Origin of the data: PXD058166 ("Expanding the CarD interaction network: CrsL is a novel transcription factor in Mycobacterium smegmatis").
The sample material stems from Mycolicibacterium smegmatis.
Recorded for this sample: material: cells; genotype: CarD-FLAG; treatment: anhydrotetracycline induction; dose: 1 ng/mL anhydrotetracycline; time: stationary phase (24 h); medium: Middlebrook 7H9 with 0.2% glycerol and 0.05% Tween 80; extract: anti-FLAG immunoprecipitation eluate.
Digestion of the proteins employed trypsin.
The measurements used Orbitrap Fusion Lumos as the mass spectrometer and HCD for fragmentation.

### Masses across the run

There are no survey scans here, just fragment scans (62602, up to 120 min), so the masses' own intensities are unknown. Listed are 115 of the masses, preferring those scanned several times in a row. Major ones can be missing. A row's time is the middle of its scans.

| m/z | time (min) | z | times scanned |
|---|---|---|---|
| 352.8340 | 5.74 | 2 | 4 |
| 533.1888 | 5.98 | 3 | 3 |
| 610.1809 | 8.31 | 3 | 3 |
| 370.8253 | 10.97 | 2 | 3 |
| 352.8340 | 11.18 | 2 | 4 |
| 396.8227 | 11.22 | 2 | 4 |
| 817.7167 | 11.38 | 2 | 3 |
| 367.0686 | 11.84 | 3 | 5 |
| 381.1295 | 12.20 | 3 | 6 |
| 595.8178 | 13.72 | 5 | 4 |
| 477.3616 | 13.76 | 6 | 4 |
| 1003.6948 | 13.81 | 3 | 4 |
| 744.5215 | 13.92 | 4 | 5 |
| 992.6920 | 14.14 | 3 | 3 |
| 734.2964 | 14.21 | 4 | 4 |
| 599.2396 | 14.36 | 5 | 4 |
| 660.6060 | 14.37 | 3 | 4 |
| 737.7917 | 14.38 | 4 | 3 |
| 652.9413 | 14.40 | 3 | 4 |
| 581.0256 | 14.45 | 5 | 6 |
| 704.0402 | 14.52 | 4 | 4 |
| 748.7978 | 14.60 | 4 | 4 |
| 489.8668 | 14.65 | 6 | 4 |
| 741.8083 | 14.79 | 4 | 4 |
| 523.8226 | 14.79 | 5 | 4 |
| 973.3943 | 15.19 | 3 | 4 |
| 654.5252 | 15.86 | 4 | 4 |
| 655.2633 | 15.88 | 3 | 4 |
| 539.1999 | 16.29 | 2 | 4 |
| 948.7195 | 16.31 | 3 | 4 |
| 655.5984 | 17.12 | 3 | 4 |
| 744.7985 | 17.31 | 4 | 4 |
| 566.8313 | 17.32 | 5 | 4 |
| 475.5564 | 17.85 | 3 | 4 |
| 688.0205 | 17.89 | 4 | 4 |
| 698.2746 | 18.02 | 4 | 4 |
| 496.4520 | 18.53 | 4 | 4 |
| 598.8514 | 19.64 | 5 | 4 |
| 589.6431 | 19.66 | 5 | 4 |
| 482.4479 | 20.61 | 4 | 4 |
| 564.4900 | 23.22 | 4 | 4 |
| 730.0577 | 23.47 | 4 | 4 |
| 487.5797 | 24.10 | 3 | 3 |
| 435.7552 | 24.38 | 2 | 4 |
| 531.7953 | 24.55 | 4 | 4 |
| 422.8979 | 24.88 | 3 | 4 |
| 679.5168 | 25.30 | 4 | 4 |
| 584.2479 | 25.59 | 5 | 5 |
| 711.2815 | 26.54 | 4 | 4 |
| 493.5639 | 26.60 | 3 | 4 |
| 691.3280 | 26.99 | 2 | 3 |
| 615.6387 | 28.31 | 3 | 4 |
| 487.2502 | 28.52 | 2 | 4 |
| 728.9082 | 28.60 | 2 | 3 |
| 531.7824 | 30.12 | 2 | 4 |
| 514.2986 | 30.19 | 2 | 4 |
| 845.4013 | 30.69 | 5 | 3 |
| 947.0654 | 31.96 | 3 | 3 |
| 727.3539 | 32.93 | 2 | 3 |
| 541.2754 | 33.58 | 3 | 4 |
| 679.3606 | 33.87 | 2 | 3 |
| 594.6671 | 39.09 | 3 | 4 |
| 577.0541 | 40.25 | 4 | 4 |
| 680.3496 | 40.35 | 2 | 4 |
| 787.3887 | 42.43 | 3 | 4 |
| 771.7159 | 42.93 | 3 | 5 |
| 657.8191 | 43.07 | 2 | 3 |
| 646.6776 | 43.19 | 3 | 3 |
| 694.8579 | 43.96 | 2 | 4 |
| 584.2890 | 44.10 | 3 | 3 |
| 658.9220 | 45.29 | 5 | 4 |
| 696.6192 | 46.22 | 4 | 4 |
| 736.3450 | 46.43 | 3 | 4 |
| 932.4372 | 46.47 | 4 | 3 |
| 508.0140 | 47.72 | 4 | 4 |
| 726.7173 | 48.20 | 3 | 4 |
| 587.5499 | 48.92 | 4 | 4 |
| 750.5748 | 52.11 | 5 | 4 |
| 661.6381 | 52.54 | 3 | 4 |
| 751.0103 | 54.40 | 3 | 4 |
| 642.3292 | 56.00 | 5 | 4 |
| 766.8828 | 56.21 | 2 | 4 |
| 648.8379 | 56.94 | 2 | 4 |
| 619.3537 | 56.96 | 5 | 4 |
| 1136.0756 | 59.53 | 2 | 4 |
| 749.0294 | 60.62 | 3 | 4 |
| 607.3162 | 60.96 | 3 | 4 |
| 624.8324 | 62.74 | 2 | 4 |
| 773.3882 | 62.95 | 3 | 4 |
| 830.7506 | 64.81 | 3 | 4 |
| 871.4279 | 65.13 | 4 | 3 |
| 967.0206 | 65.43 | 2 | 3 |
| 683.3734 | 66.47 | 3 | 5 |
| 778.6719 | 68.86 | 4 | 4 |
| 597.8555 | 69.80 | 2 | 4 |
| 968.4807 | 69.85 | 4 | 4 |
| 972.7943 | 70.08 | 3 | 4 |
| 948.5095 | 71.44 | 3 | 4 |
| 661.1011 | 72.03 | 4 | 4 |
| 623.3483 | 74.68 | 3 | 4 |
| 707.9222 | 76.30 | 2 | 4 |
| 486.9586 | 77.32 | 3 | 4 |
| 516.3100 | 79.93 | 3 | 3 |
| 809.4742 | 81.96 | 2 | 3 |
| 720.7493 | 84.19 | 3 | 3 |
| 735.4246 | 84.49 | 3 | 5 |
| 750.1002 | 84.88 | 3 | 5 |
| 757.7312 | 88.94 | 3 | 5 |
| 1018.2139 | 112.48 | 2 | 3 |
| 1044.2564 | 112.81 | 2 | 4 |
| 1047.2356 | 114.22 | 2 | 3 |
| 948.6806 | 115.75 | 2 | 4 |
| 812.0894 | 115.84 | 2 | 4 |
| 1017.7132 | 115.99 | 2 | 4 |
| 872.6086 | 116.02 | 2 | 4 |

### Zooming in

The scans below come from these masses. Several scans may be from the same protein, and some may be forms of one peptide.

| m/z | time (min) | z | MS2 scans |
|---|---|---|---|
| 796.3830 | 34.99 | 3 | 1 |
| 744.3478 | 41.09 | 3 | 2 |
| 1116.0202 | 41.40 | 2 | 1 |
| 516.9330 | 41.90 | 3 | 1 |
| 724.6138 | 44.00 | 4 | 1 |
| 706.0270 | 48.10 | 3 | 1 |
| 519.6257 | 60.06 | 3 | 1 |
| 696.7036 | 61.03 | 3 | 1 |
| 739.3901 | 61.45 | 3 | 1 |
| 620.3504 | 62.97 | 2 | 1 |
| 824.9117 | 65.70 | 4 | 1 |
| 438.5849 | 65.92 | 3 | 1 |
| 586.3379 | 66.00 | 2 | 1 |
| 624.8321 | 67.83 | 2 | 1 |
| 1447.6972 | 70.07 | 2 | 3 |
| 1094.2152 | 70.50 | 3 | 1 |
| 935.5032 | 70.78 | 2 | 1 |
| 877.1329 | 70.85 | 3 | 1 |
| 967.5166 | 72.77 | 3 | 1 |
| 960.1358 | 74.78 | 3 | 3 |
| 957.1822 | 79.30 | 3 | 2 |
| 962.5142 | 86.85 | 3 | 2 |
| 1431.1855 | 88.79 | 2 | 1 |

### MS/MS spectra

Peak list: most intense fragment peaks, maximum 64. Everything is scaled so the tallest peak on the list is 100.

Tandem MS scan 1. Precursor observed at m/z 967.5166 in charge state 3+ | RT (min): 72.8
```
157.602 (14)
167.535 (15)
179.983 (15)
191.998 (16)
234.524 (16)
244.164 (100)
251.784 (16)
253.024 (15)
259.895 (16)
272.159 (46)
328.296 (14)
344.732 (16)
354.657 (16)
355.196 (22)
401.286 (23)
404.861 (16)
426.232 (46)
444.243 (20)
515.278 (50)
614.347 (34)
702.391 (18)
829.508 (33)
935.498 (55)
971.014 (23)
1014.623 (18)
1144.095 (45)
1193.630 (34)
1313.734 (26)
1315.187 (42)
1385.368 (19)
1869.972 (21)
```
Candidates:
- (+57.02)-TLTAAVAQFAPSEDKAANLDTIVDLLR [0.35]
Annotation:
```
157.602 (14) unassigned
167.535 (15) unassigned
179.983 (15) unassigned
191.998 (16) unassigned
234.524 (16) unassigned
244.164 (100) a2
251.784 (16) unassigned
253.024 (15) unassigned
259.895 (16) unassigned
272.159 (46) b2
328.296 (14) unassigned
344.732 (16) unassigned
354.657 (16) unassigned
355.196 (22) b3-H2O
401.286 (23) y3
404.861 (16) unassigned
426.232 (46) b4-H2O
444.243 (20) b4
515.278 (50) b5
614.347 (34) b6
702.391 (18) unassigned
829.508 (33) y7
935.498 (55) y17(2+)
971.014 (23) y18(2+)
1014.623 (18) unassigned
1144.095 (45) y21(2+)
1193.630 (34) y22(2+)
1313.734 (26) y12
1315.187 (42) y25(2+)
1385.368 (19) unassigned
1869.972 (21) y17
```

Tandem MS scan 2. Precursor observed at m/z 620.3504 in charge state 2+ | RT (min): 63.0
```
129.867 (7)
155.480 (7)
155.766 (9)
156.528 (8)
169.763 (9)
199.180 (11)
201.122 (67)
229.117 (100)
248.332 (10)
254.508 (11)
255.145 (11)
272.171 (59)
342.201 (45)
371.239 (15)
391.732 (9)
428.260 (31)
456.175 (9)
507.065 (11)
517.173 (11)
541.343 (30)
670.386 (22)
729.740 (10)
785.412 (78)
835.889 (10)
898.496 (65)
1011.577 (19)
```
Candidates:
- DLLLDELGVPR [0.99]
Annotation:
```
129.867 (7) unassigned
155.480 (7) unassigned
155.766 (9) unassigned
156.528 (8) unassigned
169.763 (9) unassigned
199.180 (11) unassigned
201.122 (67) a2
229.117 (100) b2
248.332 (10) unassigned
254.508 (11) unassigned
255.145 (11) y2-NH3
272.171 (59) y2
342.201 (45) b3
371.239 (15) y3
391.732 (9) unassigned
428.260 (31) y4
456.175 (9) unassigned
507.065 (11) unassigned
517.173 (11) unassigned
541.343 (30) y5
670.386 (22) y6
729.740 (10) unassigned
785.412 (78) y7
835.889 (10) unassigned
898.496 (65) y8
1011.577 (19) y9
```

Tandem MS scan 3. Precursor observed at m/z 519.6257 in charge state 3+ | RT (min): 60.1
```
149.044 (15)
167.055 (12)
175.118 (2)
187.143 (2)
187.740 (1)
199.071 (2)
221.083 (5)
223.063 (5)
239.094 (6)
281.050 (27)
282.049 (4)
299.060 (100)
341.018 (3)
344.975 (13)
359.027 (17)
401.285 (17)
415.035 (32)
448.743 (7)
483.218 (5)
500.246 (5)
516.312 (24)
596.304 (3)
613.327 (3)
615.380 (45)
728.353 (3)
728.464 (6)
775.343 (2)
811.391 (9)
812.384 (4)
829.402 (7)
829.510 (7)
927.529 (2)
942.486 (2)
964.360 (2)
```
Candidates:
- DKAANLDTIVDLLR [0.99]
Annotation:
```
149.044 (15) unassigned
167.055 (12) unassigned
175.118 (2) y1
187.143 (2) unassigned
187.740 (1) unassigned
199.071 (2) unassigned
221.083 (5) unassigned
223.063 (5) unassigned
239.094 (6) unassigned
281.050 (27) unassigned
282.049 (4) unassigned
299.060 (100) unassigned
341.018 (3) unassigned
344.975 (13) unassigned
359.027 (17) unassigned
401.285 (17) y3
415.035 (32) unassigned
448.743 (7) unassigned
483.218 (5) b5-NH3
500.246 (5) b5
516.312 (24) y4
596.304 (3) b6-NH3
613.327 (3) b6
615.380 (45) y5
728.353 (3) b7
728.464 (6) y6
775.343 (2) unassigned
811.391 (9) b8-H2O
812.384 (4) unassigned
829.402 (7) b8
829.510 (7) y7
927.529 (2) unassigned
942.486 (2) b9
964.360 (2) unassigned
```

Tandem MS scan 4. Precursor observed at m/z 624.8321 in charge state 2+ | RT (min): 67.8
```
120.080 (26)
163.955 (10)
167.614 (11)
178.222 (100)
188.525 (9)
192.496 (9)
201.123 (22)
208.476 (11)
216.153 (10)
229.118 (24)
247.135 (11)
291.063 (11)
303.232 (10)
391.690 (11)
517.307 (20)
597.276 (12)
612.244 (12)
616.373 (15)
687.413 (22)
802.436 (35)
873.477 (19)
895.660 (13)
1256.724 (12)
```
Candidates:
- DLFADAVTALGR [0.99]
Annotation:
```
120.080 (26) imm. F
163.955 (10) unassigned
167.614 (11) unassigned
178.222 (100) unassigned
188.525 (9) unassigned
192.496 (9) unassigned
201.123 (22) a2
208.476 (11) unassigned
216.153 (10) unassigned
229.118 (24) b2
247.135 (11) unassigned
291.063 (11) unassigned
303.232 (10) unassigned
391.690 (11) unassigned
517.307 (20) y5
597.276 (12) unassigned
612.244 (12) unassigned
616.373 (15) y6
687.413 (22) y7
802.436 (35) y8
873.477 (19) y9
895.660 (13) unassigned
1256.724 (12) unassigned
```

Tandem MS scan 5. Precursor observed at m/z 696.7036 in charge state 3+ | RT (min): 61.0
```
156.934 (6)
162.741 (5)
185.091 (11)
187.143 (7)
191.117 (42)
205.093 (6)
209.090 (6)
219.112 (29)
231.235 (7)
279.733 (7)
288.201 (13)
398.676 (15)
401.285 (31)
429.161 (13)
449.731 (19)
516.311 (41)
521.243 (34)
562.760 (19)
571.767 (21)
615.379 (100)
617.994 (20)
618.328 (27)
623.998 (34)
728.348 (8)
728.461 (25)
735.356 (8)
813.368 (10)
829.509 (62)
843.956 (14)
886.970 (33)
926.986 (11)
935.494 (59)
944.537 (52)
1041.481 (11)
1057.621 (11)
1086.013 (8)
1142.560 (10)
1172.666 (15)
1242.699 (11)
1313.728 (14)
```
Against scan 3, this peptide measures about 531.23 Da heavier. The peaks in common include that scan's y3, y4, y5, y6 and y7.
Candidates:
- FAPSEDKAANLDTIVDLLR [0.99]
Annotation:
```
156.934 (6) unassigned
162.741 (5) unassigned
185.091 (11) internal PS
187.143 (7) unassigned
191.117 (42) a2
205.093 (6) unassigned
209.090 (6) unassigned
219.112 (29) b2
231.235 (7) unassigned
279.733 (7) unassigned
288.201 (13) y2
398.676 (15) unassigned
401.285 (31) y3
429.161 (13) internal PSED
449.731 (19) unassigned
516.311 (41) y4
521.243 (34) unassigned
562.760 (19) unassigned
571.767 (21) unassigned
615.379 (100) y5
617.994 (20) unassigned
618.328 (27) unassigned
623.998 (34) y17(3+)
728.348 (8) unassigned
728.461 (25) y6
735.356 (8) unassigned
813.368 (10) unassigned
829.509 (62) y7
843.956 (14) unassigned
886.970 (33) y16(2+)
926.986 (11) y17-NH3(2+)
935.494 (59) y17(2+)
944.537 (52) y8
1041.481 (11) unassigned
1057.621 (11) y9
1086.013 (8) unassigned
1142.560 (10) unassigned
1172.666 (15) unassigned
1242.699 (11) y11
1313.728 (14) y12
```

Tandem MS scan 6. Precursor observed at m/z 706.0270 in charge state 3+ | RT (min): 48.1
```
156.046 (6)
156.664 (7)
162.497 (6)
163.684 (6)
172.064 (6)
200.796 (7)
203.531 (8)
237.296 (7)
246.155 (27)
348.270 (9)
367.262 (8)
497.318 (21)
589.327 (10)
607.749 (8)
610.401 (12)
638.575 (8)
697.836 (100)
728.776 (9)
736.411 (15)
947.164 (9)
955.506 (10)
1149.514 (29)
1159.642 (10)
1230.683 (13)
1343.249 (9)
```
Candidates:
- ADNDGTAGLAASFDVTIPKPR [0.90]
Annotation:
```
156.046 (6) unassigned
156.664 (7) unassigned
162.497 (6) unassigned
163.684 (6) unassigned
172.064 (6) unassigned
200.796 (7) unassigned
203.531 (8) unassigned
237.296 (7) unassigned
246.155 (27) unassigned
348.270 (9) unassigned
367.262 (8) unassigned
497.318 (21) y4
589.327 (10) unassigned
607.749 (8) unassigned
610.401 (12) y5
638.575 (8) unassigned
697.836 (100) unassigned
728.776 (9) unassigned
736.411 (15) y14(2+)
947.164 (9) unassigned
955.506 (10) unassigned
1149.514 (29) unassigned
1159.642 (10) y10
1230.683 (13) y11
1343.249 (9) unassigned
```

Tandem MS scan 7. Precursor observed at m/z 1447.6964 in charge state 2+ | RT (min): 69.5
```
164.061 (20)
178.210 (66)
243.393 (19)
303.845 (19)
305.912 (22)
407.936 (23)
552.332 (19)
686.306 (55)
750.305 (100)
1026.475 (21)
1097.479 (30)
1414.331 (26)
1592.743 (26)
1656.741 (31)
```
Candidates:
- QAADQNADLVVLPEYAVFTVPTM(+15.99)DDR [0.60]
Annotation:
```
164.061 (20) unassigned
178.210 (66) unassigned
243.393 (19) unassigned
303.845 (19) unassigned
305.912 (22) unassigned
407.936 (23) unassigned
552.332 (19) unassigned
686.306 (55) y6-CH4SO
750.305 (100) y6
1026.475 (21) b10
1097.479 (30) y9
1414.331 (26) unassigned
1592.743 (26) unassigned
1656.741 (31) y14
```

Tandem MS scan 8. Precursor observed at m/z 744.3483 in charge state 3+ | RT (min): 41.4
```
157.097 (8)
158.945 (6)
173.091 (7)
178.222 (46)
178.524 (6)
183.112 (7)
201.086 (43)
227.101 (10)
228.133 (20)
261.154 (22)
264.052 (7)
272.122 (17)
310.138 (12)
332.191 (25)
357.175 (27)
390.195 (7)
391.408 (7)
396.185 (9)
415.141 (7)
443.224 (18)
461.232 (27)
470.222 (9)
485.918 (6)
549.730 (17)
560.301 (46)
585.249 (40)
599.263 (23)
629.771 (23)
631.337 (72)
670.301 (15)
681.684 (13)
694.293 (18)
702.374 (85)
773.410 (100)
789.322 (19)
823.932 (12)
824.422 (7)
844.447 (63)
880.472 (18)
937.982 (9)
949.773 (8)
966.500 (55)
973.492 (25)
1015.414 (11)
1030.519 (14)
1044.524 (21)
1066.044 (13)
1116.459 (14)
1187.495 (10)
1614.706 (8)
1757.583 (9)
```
Candidates:
- GVAESTDEPETAAEAAAAVEAGGK [0.99]
Annotation:
```
157.097 (8) b2
158.945 (6) unassigned
173.091 (7) internal TA
178.222 (46) unassigned
178.524 (6) unassigned
183.112 (7) unassigned
201.086 (43) internal AE
227.101 (10) internal EP
228.133 (20) b3
261.154 (22) y3
264.052 (7) unassigned
272.122 (17) internal AAE
310.138 (12) unassigned
332.191 (25) y4
357.175 (27) b4
390.195 (7) unassigned
391.408 (7) unassigned
396.185 (9) unassigned
415.141 (7) unassigned
443.224 (18) y5-H2O
461.232 (27) y5
470.222 (9) internal PETAA
485.918 (6) unassigned
549.730 (17) unassigned
560.301 (46) y6
585.249 (40) unassigned
599.263 (23) internal PETAAE
629.771 (23) unassigned
631.337 (72) y7
670.301 (15) unassigned
681.684 (13) unassigned
694.293 (18) unassigned
702.374 (85) y8
773.410 (100) y9
789.322 (19) b8
823.932 (12) unassigned
824.422 (7) unassigned
844.447 (63) y10
880.472 (18) unassigned
937.982 (9) unassigned
949.773 (8) unassigned
966.500 (55) unassigned
973.492 (25) y11
1015.414 (11) b10
1030.519 (14) unassigned
1044.524 (21) y12
1066.044 (13) unassigned
1116.459 (14) b11
1187.495 (10) b12
1614.706 (8) unassigned
1757.583 (9) unassigned
```

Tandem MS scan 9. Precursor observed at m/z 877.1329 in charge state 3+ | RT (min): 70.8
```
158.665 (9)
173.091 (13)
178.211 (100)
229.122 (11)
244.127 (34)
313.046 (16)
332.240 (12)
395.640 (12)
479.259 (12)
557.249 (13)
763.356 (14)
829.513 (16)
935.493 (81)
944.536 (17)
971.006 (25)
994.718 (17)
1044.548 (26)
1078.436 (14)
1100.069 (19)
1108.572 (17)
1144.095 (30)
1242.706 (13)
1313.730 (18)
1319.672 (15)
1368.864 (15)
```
Against scan 5, this peptide measures about 541.29 Da heavier. Shared peaks include scan 5's y7, y8, y11, y12 and y17(2+).
Candidates:
- TAAVAQFAPSEDKAANLDTIVDLLR [0.90]
Annotation:
```
158.665 (9) unassigned
173.091 (13) b2
178.211 (100) unassigned
229.122 (11) unassigned
244.127 (34) b3
313.046 (16) unassigned
332.240 (12) unassigned
395.640 (12) unassigned
479.259 (12) unassigned
557.249 (13) unassigned
763.356 (14) unassigned
829.513 (16) y7
935.493 (81) y17(2+)
944.536 (17) y8
971.006 (25) y18(2+)
994.718 (17) unassigned
1044.548 (26) y19(2+)
1078.436 (14) unassigned
1100.069 (19) y20-NH3(2+)
1108.572 (17) y20(2+)
1144.095 (30) y21(2+)
1242.706 (13) y11
1313.730 (18) y12
1319.672 (15) unassigned
1368.864 (15) unassigned
```

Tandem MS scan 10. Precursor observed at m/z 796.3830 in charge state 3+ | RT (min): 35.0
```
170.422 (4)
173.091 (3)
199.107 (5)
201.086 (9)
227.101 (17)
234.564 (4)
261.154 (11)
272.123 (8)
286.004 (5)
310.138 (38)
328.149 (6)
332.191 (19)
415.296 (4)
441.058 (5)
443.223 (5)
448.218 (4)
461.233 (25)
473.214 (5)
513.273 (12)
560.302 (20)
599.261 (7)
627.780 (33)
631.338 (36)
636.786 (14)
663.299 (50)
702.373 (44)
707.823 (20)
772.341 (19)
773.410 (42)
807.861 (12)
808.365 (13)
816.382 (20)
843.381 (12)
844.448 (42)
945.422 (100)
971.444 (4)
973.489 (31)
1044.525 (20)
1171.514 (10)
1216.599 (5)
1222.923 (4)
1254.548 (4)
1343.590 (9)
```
Compared with scan 8, this peptide measures about 156.10 Da heavier. Shared peaks include scan 8's y5, y6, y7, y8, y9, y10, y11 and y12. Moved by the same mass: that scan's b4 to 513.273 (b5 here), b8 to 945.422 (b9 here), b10 to 1171.514 (b11 here), b12 to 1343.590 (b13 here).
Candidates:
- RGVAESTDEPETAAEAAAAVEAGGK [0.99]
Annotation:
```
170.422 (4) unassigned
173.091 (3) internal TA
199.107 (5) internal EP-CO
201.086 (9) internal AE
227.101 (17) internal EP
234.564 (4) unassigned
261.154 (11) y3
272.123 (8) internal AAE
286.004 (5) unassigned
310.138 (38) internal PET-H2O
328.149 (6) internal PET
332.191 (19) y4
415.296 (4) unassigned
441.058 (5) unassigned
443.223 (5) y5-H2O
448.218 (4) unassigned
461.233 (25) y5
473.214 (5) b9(2+)
513.273 (12) b5
560.302 (20) y6
599.261 (7) internal PETAAE
627.780 (33) b12-H2O(2+)
631.338 (36) y7
636.786 (14) b12(2+)
663.299 (50) b13-H2O(2+)
702.373 (44) y8
707.823 (20) b14(2+)
772.341 (19) b15(2+)
773.410 (42) y9
807.861 (12) b16(2+)
808.365 (13) b16(2+)+i
816.382 (20) b8
843.381 (12) b17(2+)
844.448 (42) y10
945.422 (100) b9
971.444 (4) unassigned
973.489 (31) y11
1044.525 (20) y12
1171.514 (10) b11
1216.599 (5) y14
1222.923 (4) unassigned
1254.548 (4) b12-H2O
1343.590 (9) b13
```

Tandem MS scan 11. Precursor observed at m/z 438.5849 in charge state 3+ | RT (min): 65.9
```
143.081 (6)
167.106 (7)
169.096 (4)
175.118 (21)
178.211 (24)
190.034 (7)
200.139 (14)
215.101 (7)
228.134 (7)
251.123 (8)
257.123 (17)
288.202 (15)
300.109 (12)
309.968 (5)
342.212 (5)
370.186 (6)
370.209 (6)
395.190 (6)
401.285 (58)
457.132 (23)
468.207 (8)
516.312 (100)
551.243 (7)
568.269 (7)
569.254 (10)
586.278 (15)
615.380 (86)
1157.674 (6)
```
Relative to scan 3, the neutral mass is about 243.12 Da lighter. The peaks in common include scan 3's y1, y3, y4 and y5. Moved by the same mass: that scan's b5 to 257.123 (b3 here), b6 to 370.209 (b4 here), b8 to 586.278 (b6 here).
Candidates:
- AANLDTIVDLLR [0.99]
Annotation:
```
143.081 (6) b2
167.106 (7) unassigned
169.096 (4) unassigned
175.118 (21) y1
178.211 (24) unassigned
190.034 (7) unassigned
200.139 (14) internal NL-CO
215.101 (7) internal VD
228.134 (7) internal NL
251.123 (8) unassigned
257.123 (17) b3
288.202 (15) y2
300.109 (12) unassigned
309.968 (5) unassigned
342.212 (5) a4
370.186 (6) unassigned
370.209 (6) b4
395.190 (6) unassigned
401.285 (58) y3
457.132 (23) unassigned
468.207 (8) b5-NH3
516.312 (100) y4
551.243 (7) unassigned
568.269 (7) b6-H2O
569.254 (10) b6-NH3
586.278 (15) b6
615.380 (86) y5
1157.674 (6) unassigned
```

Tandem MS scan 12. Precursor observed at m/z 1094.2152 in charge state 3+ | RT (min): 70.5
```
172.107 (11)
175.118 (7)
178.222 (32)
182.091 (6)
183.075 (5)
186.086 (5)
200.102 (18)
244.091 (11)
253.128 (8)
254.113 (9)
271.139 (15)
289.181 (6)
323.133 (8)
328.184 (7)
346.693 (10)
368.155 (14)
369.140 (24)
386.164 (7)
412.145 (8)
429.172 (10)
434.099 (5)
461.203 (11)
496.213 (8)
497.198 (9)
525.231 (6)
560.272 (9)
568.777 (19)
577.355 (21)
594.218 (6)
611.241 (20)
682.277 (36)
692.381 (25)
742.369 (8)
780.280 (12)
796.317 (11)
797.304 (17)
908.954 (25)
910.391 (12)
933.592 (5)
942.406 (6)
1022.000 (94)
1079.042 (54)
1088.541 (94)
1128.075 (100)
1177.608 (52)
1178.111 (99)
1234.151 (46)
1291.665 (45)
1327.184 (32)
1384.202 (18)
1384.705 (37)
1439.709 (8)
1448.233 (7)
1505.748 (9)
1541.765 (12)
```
Candidates:
- QAADQNADLVVLPEYAVFTVPTMDDRFVR [0.99]
Annotation:
```
172.107 (11) a2
175.118 (7) y1
178.222 (32) unassigned
182.091 (6) b2-H2O
183.075 (5) b2-NH3
186.086 (5) internal NA
200.102 (18) b2
244.091 (11) internal DQ
253.128 (8) b3-H2O
254.113 (9) b3-NH3
271.139 (15) b3
289.181 (6) y4(2+)
323.133 (8) unassigned
328.184 (7) internal DLV
346.693 (10) y5(2+)
368.155 (14) b4-H2O
369.140 (24) b4-NH3
386.164 (7) b4
412.145 (8) unassigned
429.172 (10) internal ADQN
434.099 (5) unassigned
461.203 (11) internal PEYA
496.213 (8) b5-H2O
497.198 (9) b5-NH3
525.231 (6) unassigned
560.272 (9) internal PEYAV
568.777 (19) y9(2+)
577.355 (21) y4
594.218 (6) unassigned
611.241 (20) b6-NH3
682.277 (36) b7-NH3
692.381 (25) y5
742.369 (8) y12(2+)
780.280 (12) unassigned
796.317 (11) b8-H2O
797.304 (17) b8-NH3
908.954 (25) y15(2+)
910.391 (12) b9-NH3
933.592 (5) unassigned
942.406 (6) unassigned
1022.000 (94) y17(2+)
1079.042 (54) unassigned
1088.541 (94) parent-NH3(3+)
1128.075 (100) y19(2+)
1177.608 (52) y20(2+)
1178.111 (99) y20(2+)+i
1234.151 (46) y21(2+)
1291.665 (45) y22(2+)
1327.184 (32) y23(2+)
1384.202 (18) y24(2+)
1384.705 (37) y24(2+)+i
1439.709 (8) y25-NH3(2+)
1448.233 (7) y25(2+)
1505.748 (9) y26(2+)
1541.765 (12) unassigned
```

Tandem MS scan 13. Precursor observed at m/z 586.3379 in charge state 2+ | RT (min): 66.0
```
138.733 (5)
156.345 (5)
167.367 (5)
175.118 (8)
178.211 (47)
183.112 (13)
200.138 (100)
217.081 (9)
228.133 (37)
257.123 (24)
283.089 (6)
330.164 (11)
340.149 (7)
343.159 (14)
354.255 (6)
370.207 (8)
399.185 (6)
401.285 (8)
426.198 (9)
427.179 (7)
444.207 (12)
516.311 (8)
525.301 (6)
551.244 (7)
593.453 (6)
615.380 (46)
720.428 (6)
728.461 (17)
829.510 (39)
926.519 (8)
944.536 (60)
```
Compared with scan 11, this peptide measures about 142.07 Da lighter. Shared peaks include that scan's y1, y3, y4 and y5. Shifted by that mass: scan 11's b4 to 228.133 (b2 here), b6 to 444.207 (b4 here).
Candidates:
- NLDTIVDLLR [0.99]
Annotation:
```
138.733 (5) unassigned
156.345 (5) unassigned
167.367 (5) unassigned
175.118 (8) y1
178.211 (47) unassigned
183.112 (13) unassigned
200.138 (100) a2
217.081 (9) internal DT
228.133 (37) b2
257.123 (24) unassigned
283.089 (6) unassigned
330.164 (11) internal LDT
340.149 (7) unassigned
343.159 (14) b3
354.255 (6) unassigned
370.207 (8) unassigned
399.185 (6) unassigned
401.285 (8) y3
426.198 (9) b4-H2O
427.179 (7) b4-NH3
444.207 (12) b4
516.311 (8) y4
525.301 (6) unassigned
551.244 (7) unassigned
593.453 (6) unassigned
615.380 (46) y5
720.428 (6) unassigned
728.461 (17) y6
829.510 (39) y7
926.519 (8) y8-H2O
944.536 (60) y8
```

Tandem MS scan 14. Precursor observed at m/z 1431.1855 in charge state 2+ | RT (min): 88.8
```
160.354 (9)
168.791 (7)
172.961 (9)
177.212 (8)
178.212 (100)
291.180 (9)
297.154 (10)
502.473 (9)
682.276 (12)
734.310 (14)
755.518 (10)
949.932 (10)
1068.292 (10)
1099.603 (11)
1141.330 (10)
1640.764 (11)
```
Candidates:
- (-17.03)-QAADQNADLVVLPEYAVFTVPTMDDR [0.60]
Annotation:
```
160.354 (9) unassigned
168.791 (7) unassigned
172.961 (9) unassigned
177.212 (8) unassigned
178.212 (100) unassigned
291.180 (9) unassigned
297.154 (10) unassigned
502.473 (9) unassigned
682.276 (12) b7
734.310 (14) y6
755.518 (10) unassigned
949.932 (10) unassigned
1068.292 (10) unassigned
1099.603 (11) unassigned
1141.330 (10) unassigned
1640.764 (11) y14
```

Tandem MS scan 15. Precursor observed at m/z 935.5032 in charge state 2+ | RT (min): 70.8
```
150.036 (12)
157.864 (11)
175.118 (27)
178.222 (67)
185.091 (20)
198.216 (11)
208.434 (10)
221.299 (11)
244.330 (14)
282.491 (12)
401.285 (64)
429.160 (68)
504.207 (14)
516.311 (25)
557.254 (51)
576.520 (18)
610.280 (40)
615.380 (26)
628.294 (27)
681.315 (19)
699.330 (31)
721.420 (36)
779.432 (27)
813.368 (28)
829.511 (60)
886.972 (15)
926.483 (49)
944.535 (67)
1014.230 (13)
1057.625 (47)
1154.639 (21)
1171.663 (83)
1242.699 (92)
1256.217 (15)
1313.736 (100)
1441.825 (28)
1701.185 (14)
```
Compared with scan 5, this peptide measures about 218.10 Da lighter. The peaks in common include scan 5's y4, y5, y7, y8, y9, y11, y12 and y16(2+).
Candidates:
- PSEDKAANLDTIVDLLR [0.99]
Annotation:
```
150.036 (12) unassigned
157.864 (11) unassigned
175.118 (27) y1
178.222 (67) unassigned
185.091 (20) b2
198.216 (11) unassigned
208.434 (10) unassigned
221.299 (11) unassigned
244.330 (14) unassigned
282.491 (12) unassigned
401.285 (64) y3
429.160 (68) b4
504.207 (14) unassigned
516.311 (25) y4
557.254 (51) b5
576.520 (18) unassigned
610.280 (40) b6-H2O
615.380 (26) y5
628.294 (27) b6
681.315 (19) b7-H2O
699.330 (31) b7
721.420 (36) y13(2+)
779.432 (27) unassigned
813.368 (28) b8
829.511 (60) y7
886.972 (15) y16(2+)
926.483 (49) parent-H2O(2+)
944.535 (67) y8
1014.230 (13) unassigned
1057.625 (47) y9
1154.639 (21) y10-NH3
1171.663 (83) y10
1242.699 (92) y11
1256.217 (15) unassigned
1313.736 (100) y12
1441.825 (28) y13
1701.185 (14) unassigned
```

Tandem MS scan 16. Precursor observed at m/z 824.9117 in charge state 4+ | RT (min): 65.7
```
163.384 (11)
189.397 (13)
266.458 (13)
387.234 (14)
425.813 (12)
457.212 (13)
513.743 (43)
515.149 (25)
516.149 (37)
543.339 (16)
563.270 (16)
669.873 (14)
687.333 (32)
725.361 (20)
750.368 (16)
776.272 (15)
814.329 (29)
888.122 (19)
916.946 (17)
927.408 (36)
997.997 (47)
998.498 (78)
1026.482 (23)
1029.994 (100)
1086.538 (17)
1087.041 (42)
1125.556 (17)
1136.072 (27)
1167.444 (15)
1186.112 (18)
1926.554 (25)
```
Relative to scan 12, the neutral mass is about 15.99 Da heavier. Shifted by that mass, divided by the ion's charge: that scan's y12(2+) to 750.368, y15(2+) to 916.946, y17(2+) to 1029.994, y19(2+) to 1136.072.
Candidates:
- QAADQNADLVVLPEYAVFTVPTM(+15.99)DDRFVR [0.90]
Annotation:
```
163.384 (11) unassigned
189.397 (13) unassigned
266.458 (13) unassigned
387.234 (14) unassigned
425.813 (12) unassigned
457.212 (13) unassigned
513.743 (43) unassigned
515.149 (25) unassigned
516.149 (37) unassigned
543.339 (16) unassigned
563.270 (16) unassigned
669.873 (14) unassigned
687.333 (32) unassigned
725.361 (20) unassigned
750.368 (16) y12(2+)
776.272 (15) unassigned
814.329 (29) b8
888.122 (19) unassigned
916.946 (17) y15(2+)
927.408 (36) b9
997.997 (47) y17-CH4SO(2+)
998.498 (78) y17-CH4SO(2+)+i
1026.482 (23) b10
1029.994 (100) y17(2+)
1086.538 (17) y18(2+)
1087.041 (42) y18(2+)+i
1125.556 (17) b11
1136.072 (27) y19(2+)
1167.444 (15) unassigned
1186.112 (18) unassigned
1926.554 (25) unassigned
```

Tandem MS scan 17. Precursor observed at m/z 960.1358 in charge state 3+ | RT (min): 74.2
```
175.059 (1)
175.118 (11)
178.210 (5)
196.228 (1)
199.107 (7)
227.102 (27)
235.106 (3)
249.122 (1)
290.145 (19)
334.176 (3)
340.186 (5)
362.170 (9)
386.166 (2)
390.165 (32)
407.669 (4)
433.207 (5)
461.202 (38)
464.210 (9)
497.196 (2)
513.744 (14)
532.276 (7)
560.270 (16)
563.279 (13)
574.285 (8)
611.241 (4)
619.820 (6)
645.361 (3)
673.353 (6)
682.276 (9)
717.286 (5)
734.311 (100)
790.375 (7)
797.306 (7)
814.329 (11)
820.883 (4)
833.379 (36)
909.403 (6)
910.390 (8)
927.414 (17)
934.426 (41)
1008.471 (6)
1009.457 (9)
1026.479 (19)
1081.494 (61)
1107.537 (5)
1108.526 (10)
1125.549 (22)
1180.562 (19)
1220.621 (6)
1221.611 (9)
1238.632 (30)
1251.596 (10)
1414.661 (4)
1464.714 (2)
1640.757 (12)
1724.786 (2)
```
Relative to scan 12, this peptide measures about 402.24 Da lighter. The peaks in common include that scan's b4 and y1. Moved by the same mass, divided by the ion's charge: that scan's y5 to 290.145 (y2 here), y17(2+) to 820.883 (y14(2+) here).
Candidates:
- QAADQNADLVVLPEYAVFTVPTMDDR [0.99]
Annotation:
```
175.059 (1) unassigned
175.118 (11) y1
178.210 (5) unassigned
196.228 (1) unassigned
199.107 (7) internal PT
227.102 (27) internal PE
235.106 (3) internal YA
249.122 (1) internal FT
290.145 (19) y2
334.176 (3) internal YAV
340.186 (5) internal LPE
362.170 (9) unassigned
386.166 (2) b4
390.165 (32) internal PEY
407.669 (4) unassigned
433.207 (5) unassigned
461.202 (38) internal PEYA
464.210 (9) unassigned
497.196 (2) b5-NH3
513.744 (14) unassigned
532.276 (7) unassigned
560.270 (16) internal PEYAV
563.279 (13) unassigned
574.285 (8) unassigned
611.241 (4) b6-NH3
619.820 (6) unassigned
645.361 (3) unassigned
673.353 (6) unassigned
682.276 (9) b7-NH3
717.286 (5) y6-NH3
734.311 (100) y6
790.375 (7) unassigned
797.306 (7) b8-NH3
814.329 (11) b8
820.883 (4) y14(2+)
833.379 (36) y7
909.403 (6) b9-H2O
910.390 (8) b9-NH3
927.414 (17) b9
934.426 (41) y8
1008.471 (6) b10-H2O
1009.457 (9) b10-NH3
1026.479 (19) b10
1081.494 (61) y9
1107.537 (5) b11-H2O
1108.526 (10) b11-NH3
1125.549 (22) b11
1180.562 (19) y10
1220.621 (6) b12-H2O
1221.611 (9) b12-NH3
1238.632 (30) b12
1251.596 (10) y11
1414.661 (4) y12
1464.714 (2) unassigned
1640.757 (12) y14
1724.786 (2) unassigned
```

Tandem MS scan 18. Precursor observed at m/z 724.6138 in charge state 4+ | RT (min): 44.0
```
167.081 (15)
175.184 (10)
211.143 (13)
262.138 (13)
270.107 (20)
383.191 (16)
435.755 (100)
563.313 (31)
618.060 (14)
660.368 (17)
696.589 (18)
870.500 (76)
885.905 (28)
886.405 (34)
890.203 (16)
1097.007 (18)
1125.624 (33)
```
Candidates:
- LPGDPTVYPGHWYSAEPSAPLEEVKR [0.60]
Annotation:
```
167.081 (15) unassigned
175.184 (10) unassigned
211.143 (13) b2
262.138 (13) unassigned
270.107 (20) internal PGD
383.191 (16) b4
435.755 (100) y7(2+)
563.313 (31) y10(2+)
618.060 (14) unassigned
660.368 (17) y5
696.589 (18) unassigned
870.500 (76) y7
885.905 (28) b16(2+)
886.405 (34) b16(2+)+i
890.203 (16) unassigned
1097.007 (18) unassigned
1125.624 (33) y10
```

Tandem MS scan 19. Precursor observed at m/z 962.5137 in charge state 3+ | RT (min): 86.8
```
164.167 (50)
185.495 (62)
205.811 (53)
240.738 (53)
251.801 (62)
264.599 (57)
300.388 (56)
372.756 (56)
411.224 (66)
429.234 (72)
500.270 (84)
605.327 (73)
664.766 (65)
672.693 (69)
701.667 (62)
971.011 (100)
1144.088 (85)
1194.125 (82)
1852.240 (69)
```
Relative to scan 9, this peptide measures about 256.14 Da heavier. The peaks in common include that scan's y18(2+) and y21(2+). Moved by the same mass: scan 9's b2 to 429.234 (b4 here), b3 to 500.270 (b5 here).
Candidates:
- (+42.01)-TLTAAVAQFAPSEDKAANLDTIVDLLR [0.60]
Annotation:
```
164.167 (50) unassigned
185.495 (62) unassigned
205.811 (53) unassigned
240.738 (53) unassigned
251.801 (62) unassigned
264.599 (57) unassigned
300.388 (56) unassigned
372.756 (56) unassigned
411.224 (66) b4-H2O
429.234 (72) b4
500.270 (84) b5
605.327 (73) unassigned
664.766 (65) unassigned
672.693 (69) unassigned
701.667 (62) unassigned
971.011 (100) y18(2+)
1144.088 (85) y21(2+)
1194.125 (82) unassigned
1852.240 (69) unassigned
```

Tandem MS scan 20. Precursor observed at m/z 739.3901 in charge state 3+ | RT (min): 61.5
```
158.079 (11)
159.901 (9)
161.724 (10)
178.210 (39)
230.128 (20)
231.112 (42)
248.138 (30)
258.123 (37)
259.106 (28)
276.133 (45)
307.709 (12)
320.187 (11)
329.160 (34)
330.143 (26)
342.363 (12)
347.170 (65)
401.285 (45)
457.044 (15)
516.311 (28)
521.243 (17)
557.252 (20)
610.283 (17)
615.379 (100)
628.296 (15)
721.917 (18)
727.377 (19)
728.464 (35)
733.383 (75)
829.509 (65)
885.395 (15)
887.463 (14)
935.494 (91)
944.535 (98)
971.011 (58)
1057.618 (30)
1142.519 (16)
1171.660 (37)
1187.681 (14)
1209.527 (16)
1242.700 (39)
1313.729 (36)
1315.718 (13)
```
Compared with scan 5, this peptide measures about 128.06 Da heavier. The peaks in common include scan 5's y5, y6, y7, y8, y9, y11, y12 and y17(2+). Shifted by that mass: that scan's b2 to 347.170 (b3 here).
Candidates:
- QFAPSEDKAANLDTIVDLLR [0.99]
Annotation:
```
158.079 (11) unassigned
159.901 (9) unassigned
161.724 (10) unassigned
178.210 (39) unassigned
230.128 (20) unassigned
231.112 (42) unassigned
248.138 (30) a2
258.123 (37) b2-H2O
259.106 (28) b2-NH3
276.133 (45) b2
307.709 (12) unassigned
320.187 (11) unassigned
329.160 (34) b3-H2O
330.143 (26) b3-NH3
342.363 (12) unassigned
347.170 (65) b3
401.285 (45) y3
457.044 (15) unassigned
516.311 (28) y4
521.243 (17) unassigned
557.252 (20) internal PSEDK
610.283 (17) unassigned
615.379 (100) y5
628.296 (15) b12-NH3(2+)
721.917 (18) unassigned
727.377 (19) unassigned
728.464 (35) y6
733.383 (75) parent-H2O(3+)
829.509 (65) y7
885.395 (15) unassigned
887.463 (14) unassigned
935.494 (91) y17(2+)
944.535 (98) y8
971.011 (58) y18(2+)
1057.618 (30) y9
1142.519 (16) unassigned
1171.660 (37) y10
1187.681 (14) unassigned
1209.527 (16) unassigned
1242.700 (39) y11
1313.729 (36) y12
1315.718 (13) unassigned
```

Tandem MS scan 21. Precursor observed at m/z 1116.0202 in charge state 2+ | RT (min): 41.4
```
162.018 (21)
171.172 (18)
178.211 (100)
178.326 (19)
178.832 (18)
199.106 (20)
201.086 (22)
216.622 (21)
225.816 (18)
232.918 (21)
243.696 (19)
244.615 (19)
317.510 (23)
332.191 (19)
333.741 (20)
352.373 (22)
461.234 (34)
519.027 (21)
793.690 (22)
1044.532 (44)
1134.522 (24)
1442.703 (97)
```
The same neutral mass as scan 8, in a different charge state and at about the same time. Shared peaks include scan 8's y4, y5 and y12.
Candidates:
- GVAESTDEPETAAEAAAAVEAGGK [0.60]
Annotation:
```
162.018 (21) unassigned
171.172 (18) unassigned
178.211 (100) unassigned
178.326 (19) unassigned
178.832 (18) unassigned
199.106 (20) unassigned
201.086 (22) unassigned
216.622 (21) unassigned
225.816 (18) unassigned
232.918 (21) unassigned
243.696 (19) unassigned
244.615 (19) unassigned
317.510 (23) unassigned
332.191 (19) y4
333.741 (20) unassigned
352.373 (22) unassigned
461.234 (34) y5
519.027 (21) unassigned
793.690 (22) unassigned
1044.532 (44) y12
1134.522 (24) unassigned
1442.703 (97) y16
```

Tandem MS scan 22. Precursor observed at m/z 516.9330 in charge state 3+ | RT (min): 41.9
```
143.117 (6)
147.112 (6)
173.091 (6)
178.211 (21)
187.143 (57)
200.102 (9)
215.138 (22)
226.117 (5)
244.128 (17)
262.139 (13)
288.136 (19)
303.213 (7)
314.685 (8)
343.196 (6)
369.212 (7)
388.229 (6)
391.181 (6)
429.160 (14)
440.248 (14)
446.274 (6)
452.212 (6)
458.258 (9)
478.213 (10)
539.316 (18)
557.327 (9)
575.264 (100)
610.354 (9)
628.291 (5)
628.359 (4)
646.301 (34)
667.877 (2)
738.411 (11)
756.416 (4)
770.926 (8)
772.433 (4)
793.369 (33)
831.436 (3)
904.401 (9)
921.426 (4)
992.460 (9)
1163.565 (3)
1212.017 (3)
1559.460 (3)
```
Candidates:
- TLTAAVAQFAPSEDK [0.99]
Annotation:
```
143.117 (6) unassigned
147.112 (6) y1
173.091 (6) internal TA
178.211 (21) unassigned
187.143 (57) a2
200.102 (9) internal AQ
215.138 (22) b2
226.117 (5) unassigned
244.128 (17) y2-H2O
262.139 (13) y2
288.136 (19) y5(2+)
303.213 (7) unassigned
314.685 (8) unassigned
343.196 (6) internal TAAV
369.212 (7) b4-H2O
388.229 (6) unassigned
391.181 (6) y3
429.160 (14) internal PSED
440.248 (14) b5-H2O
446.274 (6) unassigned
452.212 (6) y8-H2O(2+)
458.258 (9) b5
478.213 (10) y4
539.316 (18) b6-H2O
557.327 (9) b6
575.264 (100) y5
610.354 (9) b7-H2O
628.291 (5) y6-H2O
628.359 (4) b7
646.301 (34) y6
667.877 (2) unassigned
738.411 (11) b8-H2O
756.416 (4) b8
770.926 (8) unassigned
772.433 (4) unassigned
793.369 (33) y7
831.436 (3) unassigned
904.401 (9) y8-NH3
921.426 (4) y8
992.460 (9) y9
1163.565 (3) unassigned
1212.017 (3) unassigned
1559.460 (3) unassigned
```

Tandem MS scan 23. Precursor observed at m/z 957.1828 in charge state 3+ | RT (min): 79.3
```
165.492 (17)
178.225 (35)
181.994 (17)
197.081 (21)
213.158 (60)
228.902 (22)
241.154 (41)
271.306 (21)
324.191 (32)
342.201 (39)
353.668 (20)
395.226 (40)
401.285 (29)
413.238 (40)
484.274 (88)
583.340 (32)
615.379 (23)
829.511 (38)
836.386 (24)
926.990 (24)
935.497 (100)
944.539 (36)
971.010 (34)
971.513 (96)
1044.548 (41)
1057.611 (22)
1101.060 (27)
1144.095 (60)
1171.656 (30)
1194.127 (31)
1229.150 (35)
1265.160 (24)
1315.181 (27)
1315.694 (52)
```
Against scan 9, the neutral mass is about 240.15 Da heavier. Recurring here: scan 9's y7, y8, y17(2+), y18(2+), y19(2+) and y21(2+). Moved by the same mass: scan 9's b2 to 413.238 (b4 here), b3 to 484.274 (b5 here).
Candidates:
- (+26.02)-TLTAAVAQFAPSEDKAANLDTIVDLLR [0.85]
Annotation:
```
165.492 (17) unassigned
178.225 (35) unassigned
181.994 (17) unassigned
197.081 (21) unassigned
213.158 (60) a2
228.902 (22) unassigned
241.154 (41) b2
271.306 (21) unassigned
324.191 (32) b3-H2O
342.201 (39) b3
353.668 (20) unassigned
395.226 (40) b4-H2O
401.285 (29) y3
413.238 (40) b4
484.274 (88) b5
583.340 (32) b6
615.379 (23) y5
829.511 (38) y7
836.386 (24) unassigned
926.990 (24) y17-NH3(2+)
935.497 (100) y17(2+)
944.539 (36) y8
971.010 (34) y18(2+)
971.513 (96) unassigned
1044.548 (41) y19(2+)
1057.611 (22) y9
1101.060 (27) unassigned
1144.095 (60) y21(2+)
1171.656 (30) y10
1194.127 (31) unassigned
1229.150 (35) y23(2+)
1265.160 (24) unassigned
1315.181 (27) y25(2+)
1315.694 (52) y25(2+)+i
```

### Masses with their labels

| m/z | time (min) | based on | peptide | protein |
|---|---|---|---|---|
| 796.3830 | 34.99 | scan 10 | RGVAESTDEPETAAEAAAAVEAGGK | secE |
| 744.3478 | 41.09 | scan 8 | GVAESTDEPETAAEAAAAVEAGGK | secE |
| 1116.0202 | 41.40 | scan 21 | GVAESTDEPETAAEAAAAVEAGGK (uncertain) | secE, if the peptide is right |
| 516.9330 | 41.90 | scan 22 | TLTAAVAQFAPSEDK | Nitrilase/cyanide hydratase and apolipoprotein N-acyltransferase (A0QXL6) |
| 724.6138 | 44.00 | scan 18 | LPGDPTVYPGHWYSAEPSAPLEEVKR (uncertain) | Glyoxalase II, GloB (I7FXY9), if the peptide is right |
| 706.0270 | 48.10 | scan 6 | ADNDGTAGLAASFDVTIPKPR | ABC transporter ATP-binding protein (I7FWK9) |
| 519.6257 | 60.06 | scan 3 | DKAANLDTIVDLLR | Nitrilase/cyanide hydratase and apolipoprotein N-acyltransferase (A0QXL6) |
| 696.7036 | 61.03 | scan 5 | FAPSEDKAANLDTIVDLLR | Nitrilase/cyanide hydratase and apolipoprotein N-acyltransferase (A0QXL6) |
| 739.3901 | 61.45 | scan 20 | QFAPSEDKAANLDTIVDLLR | Nitrilase/cyanide hydratase and apolipoprotein N-acyltransferase (A0QXL6) |
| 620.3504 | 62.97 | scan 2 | DLLLDELGVPR | ABC transporter ATP-binding protein (I7FWK9) |
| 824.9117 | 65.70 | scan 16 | QAADQNADLVVLPEYAVFTVPTM(+15.99)DDRFVR | Nitrilase/cyanide hydratase and apolipoprotein N-acyltransferase (A0QXL6) |
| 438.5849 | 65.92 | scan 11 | AANLDTIVDLLR | Nitrilase/cyanide hydratase and apolipoprotein N-acyltransferase (A0QXL6) |
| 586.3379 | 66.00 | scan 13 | NLDTIVDLLR | Nitrilase/cyanide hydratase and apolipoprotein N-acyltransferase (A0QXL6) |
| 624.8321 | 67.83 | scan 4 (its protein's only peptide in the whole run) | DLFADAVTALGR | Virulence factor Mce family protein (A0QNR6) (rests on one peptide) |
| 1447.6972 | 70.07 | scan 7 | QAADQNADLVVLPEYAVFTVPTM(+15.99)DDR (uncertain) | Nitrilase/cyanide hydratase and apolipoprotein N-acyltransferase (A0QXL6), if the peptide is right |
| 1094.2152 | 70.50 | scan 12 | QAADQNADLVVLPEYAVFTVPTMDDRFVR | Nitrilase/cyanide hydratase and apolipoprotein N-acyltransferase (A0QXL6) |
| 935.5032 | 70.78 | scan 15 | PSEDKAANLDTIVDLLR | Nitrilase/cyanide hydratase and apolipoprotein N-acyltransferase (A0QXL6) |
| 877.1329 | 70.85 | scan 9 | TAAVAQFAPSEDKAANLDTIVDLLR | Nitrilase/cyanide hydratase and apolipoprotein N-acyltransferase (A0QXL6) |
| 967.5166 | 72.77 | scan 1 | (+57.02)-TLTAAVAQFAPSEDKAANLDTIVDLLR (only a guess) | Nitrilase/cyanide hydratase and apolipoprotein N-acyltransferase (A0QXL6), if the peptide is right |
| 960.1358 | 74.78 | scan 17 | QAADQNADLVVLPEYAVFTVPTMDDR | Nitrilase/cyanide hydratase and apolipoprotein N-acyltransferase (A0QXL6) |
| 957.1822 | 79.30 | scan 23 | (+26.02)-TLTAAVAQFAPSEDKAANLDTIVDLLR | Nitrilase/cyanide hydratase and apolipoprotein N-acyltransferase (A0QXL6) |
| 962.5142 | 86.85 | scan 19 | (+42.01)-TLTAAVAQFAPSEDKAANLDTIVDLLR (uncertain) | Nitrilase/cyanide hydratase and apolipoprotein N-acyltransferase (A0QXL6), if the peptide is right |
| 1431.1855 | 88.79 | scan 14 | (-17.03)-QAADQNADLVVLPEYAVFTVPTMDDR (uncertain) | Nitrilase/cyanide hydratase and apolipoprotein N-acyltransferase (A0QXL6), if the peptide is right |

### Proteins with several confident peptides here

- Scans 2 and 6: 2 peptides of ABC transporter ATP-binding protein (MSMEI_0536, I7FWK9). These scans cover residues 212-232 and 244-254 of its 260 residues.
- Scans 3, 5, 9, 11, 12, 13, 15, 16, 17, 20, 22 and 23: 11 peptides of Nitrilase/cyanide hydratase and apolipoprotein N-acyltransferase (MSMEG_3347, A0QXL6). These scans cover residues 2-57 of its 265 residues. Scans 1, 7, 14 and 19 may belong here too.
- Scans 8 and 10: 2 peptides of Protein translocase subunit SecE (secE, I7G5B1). These scans cover residues 44-68 of its 144 residues. Scan 21 may belong here too.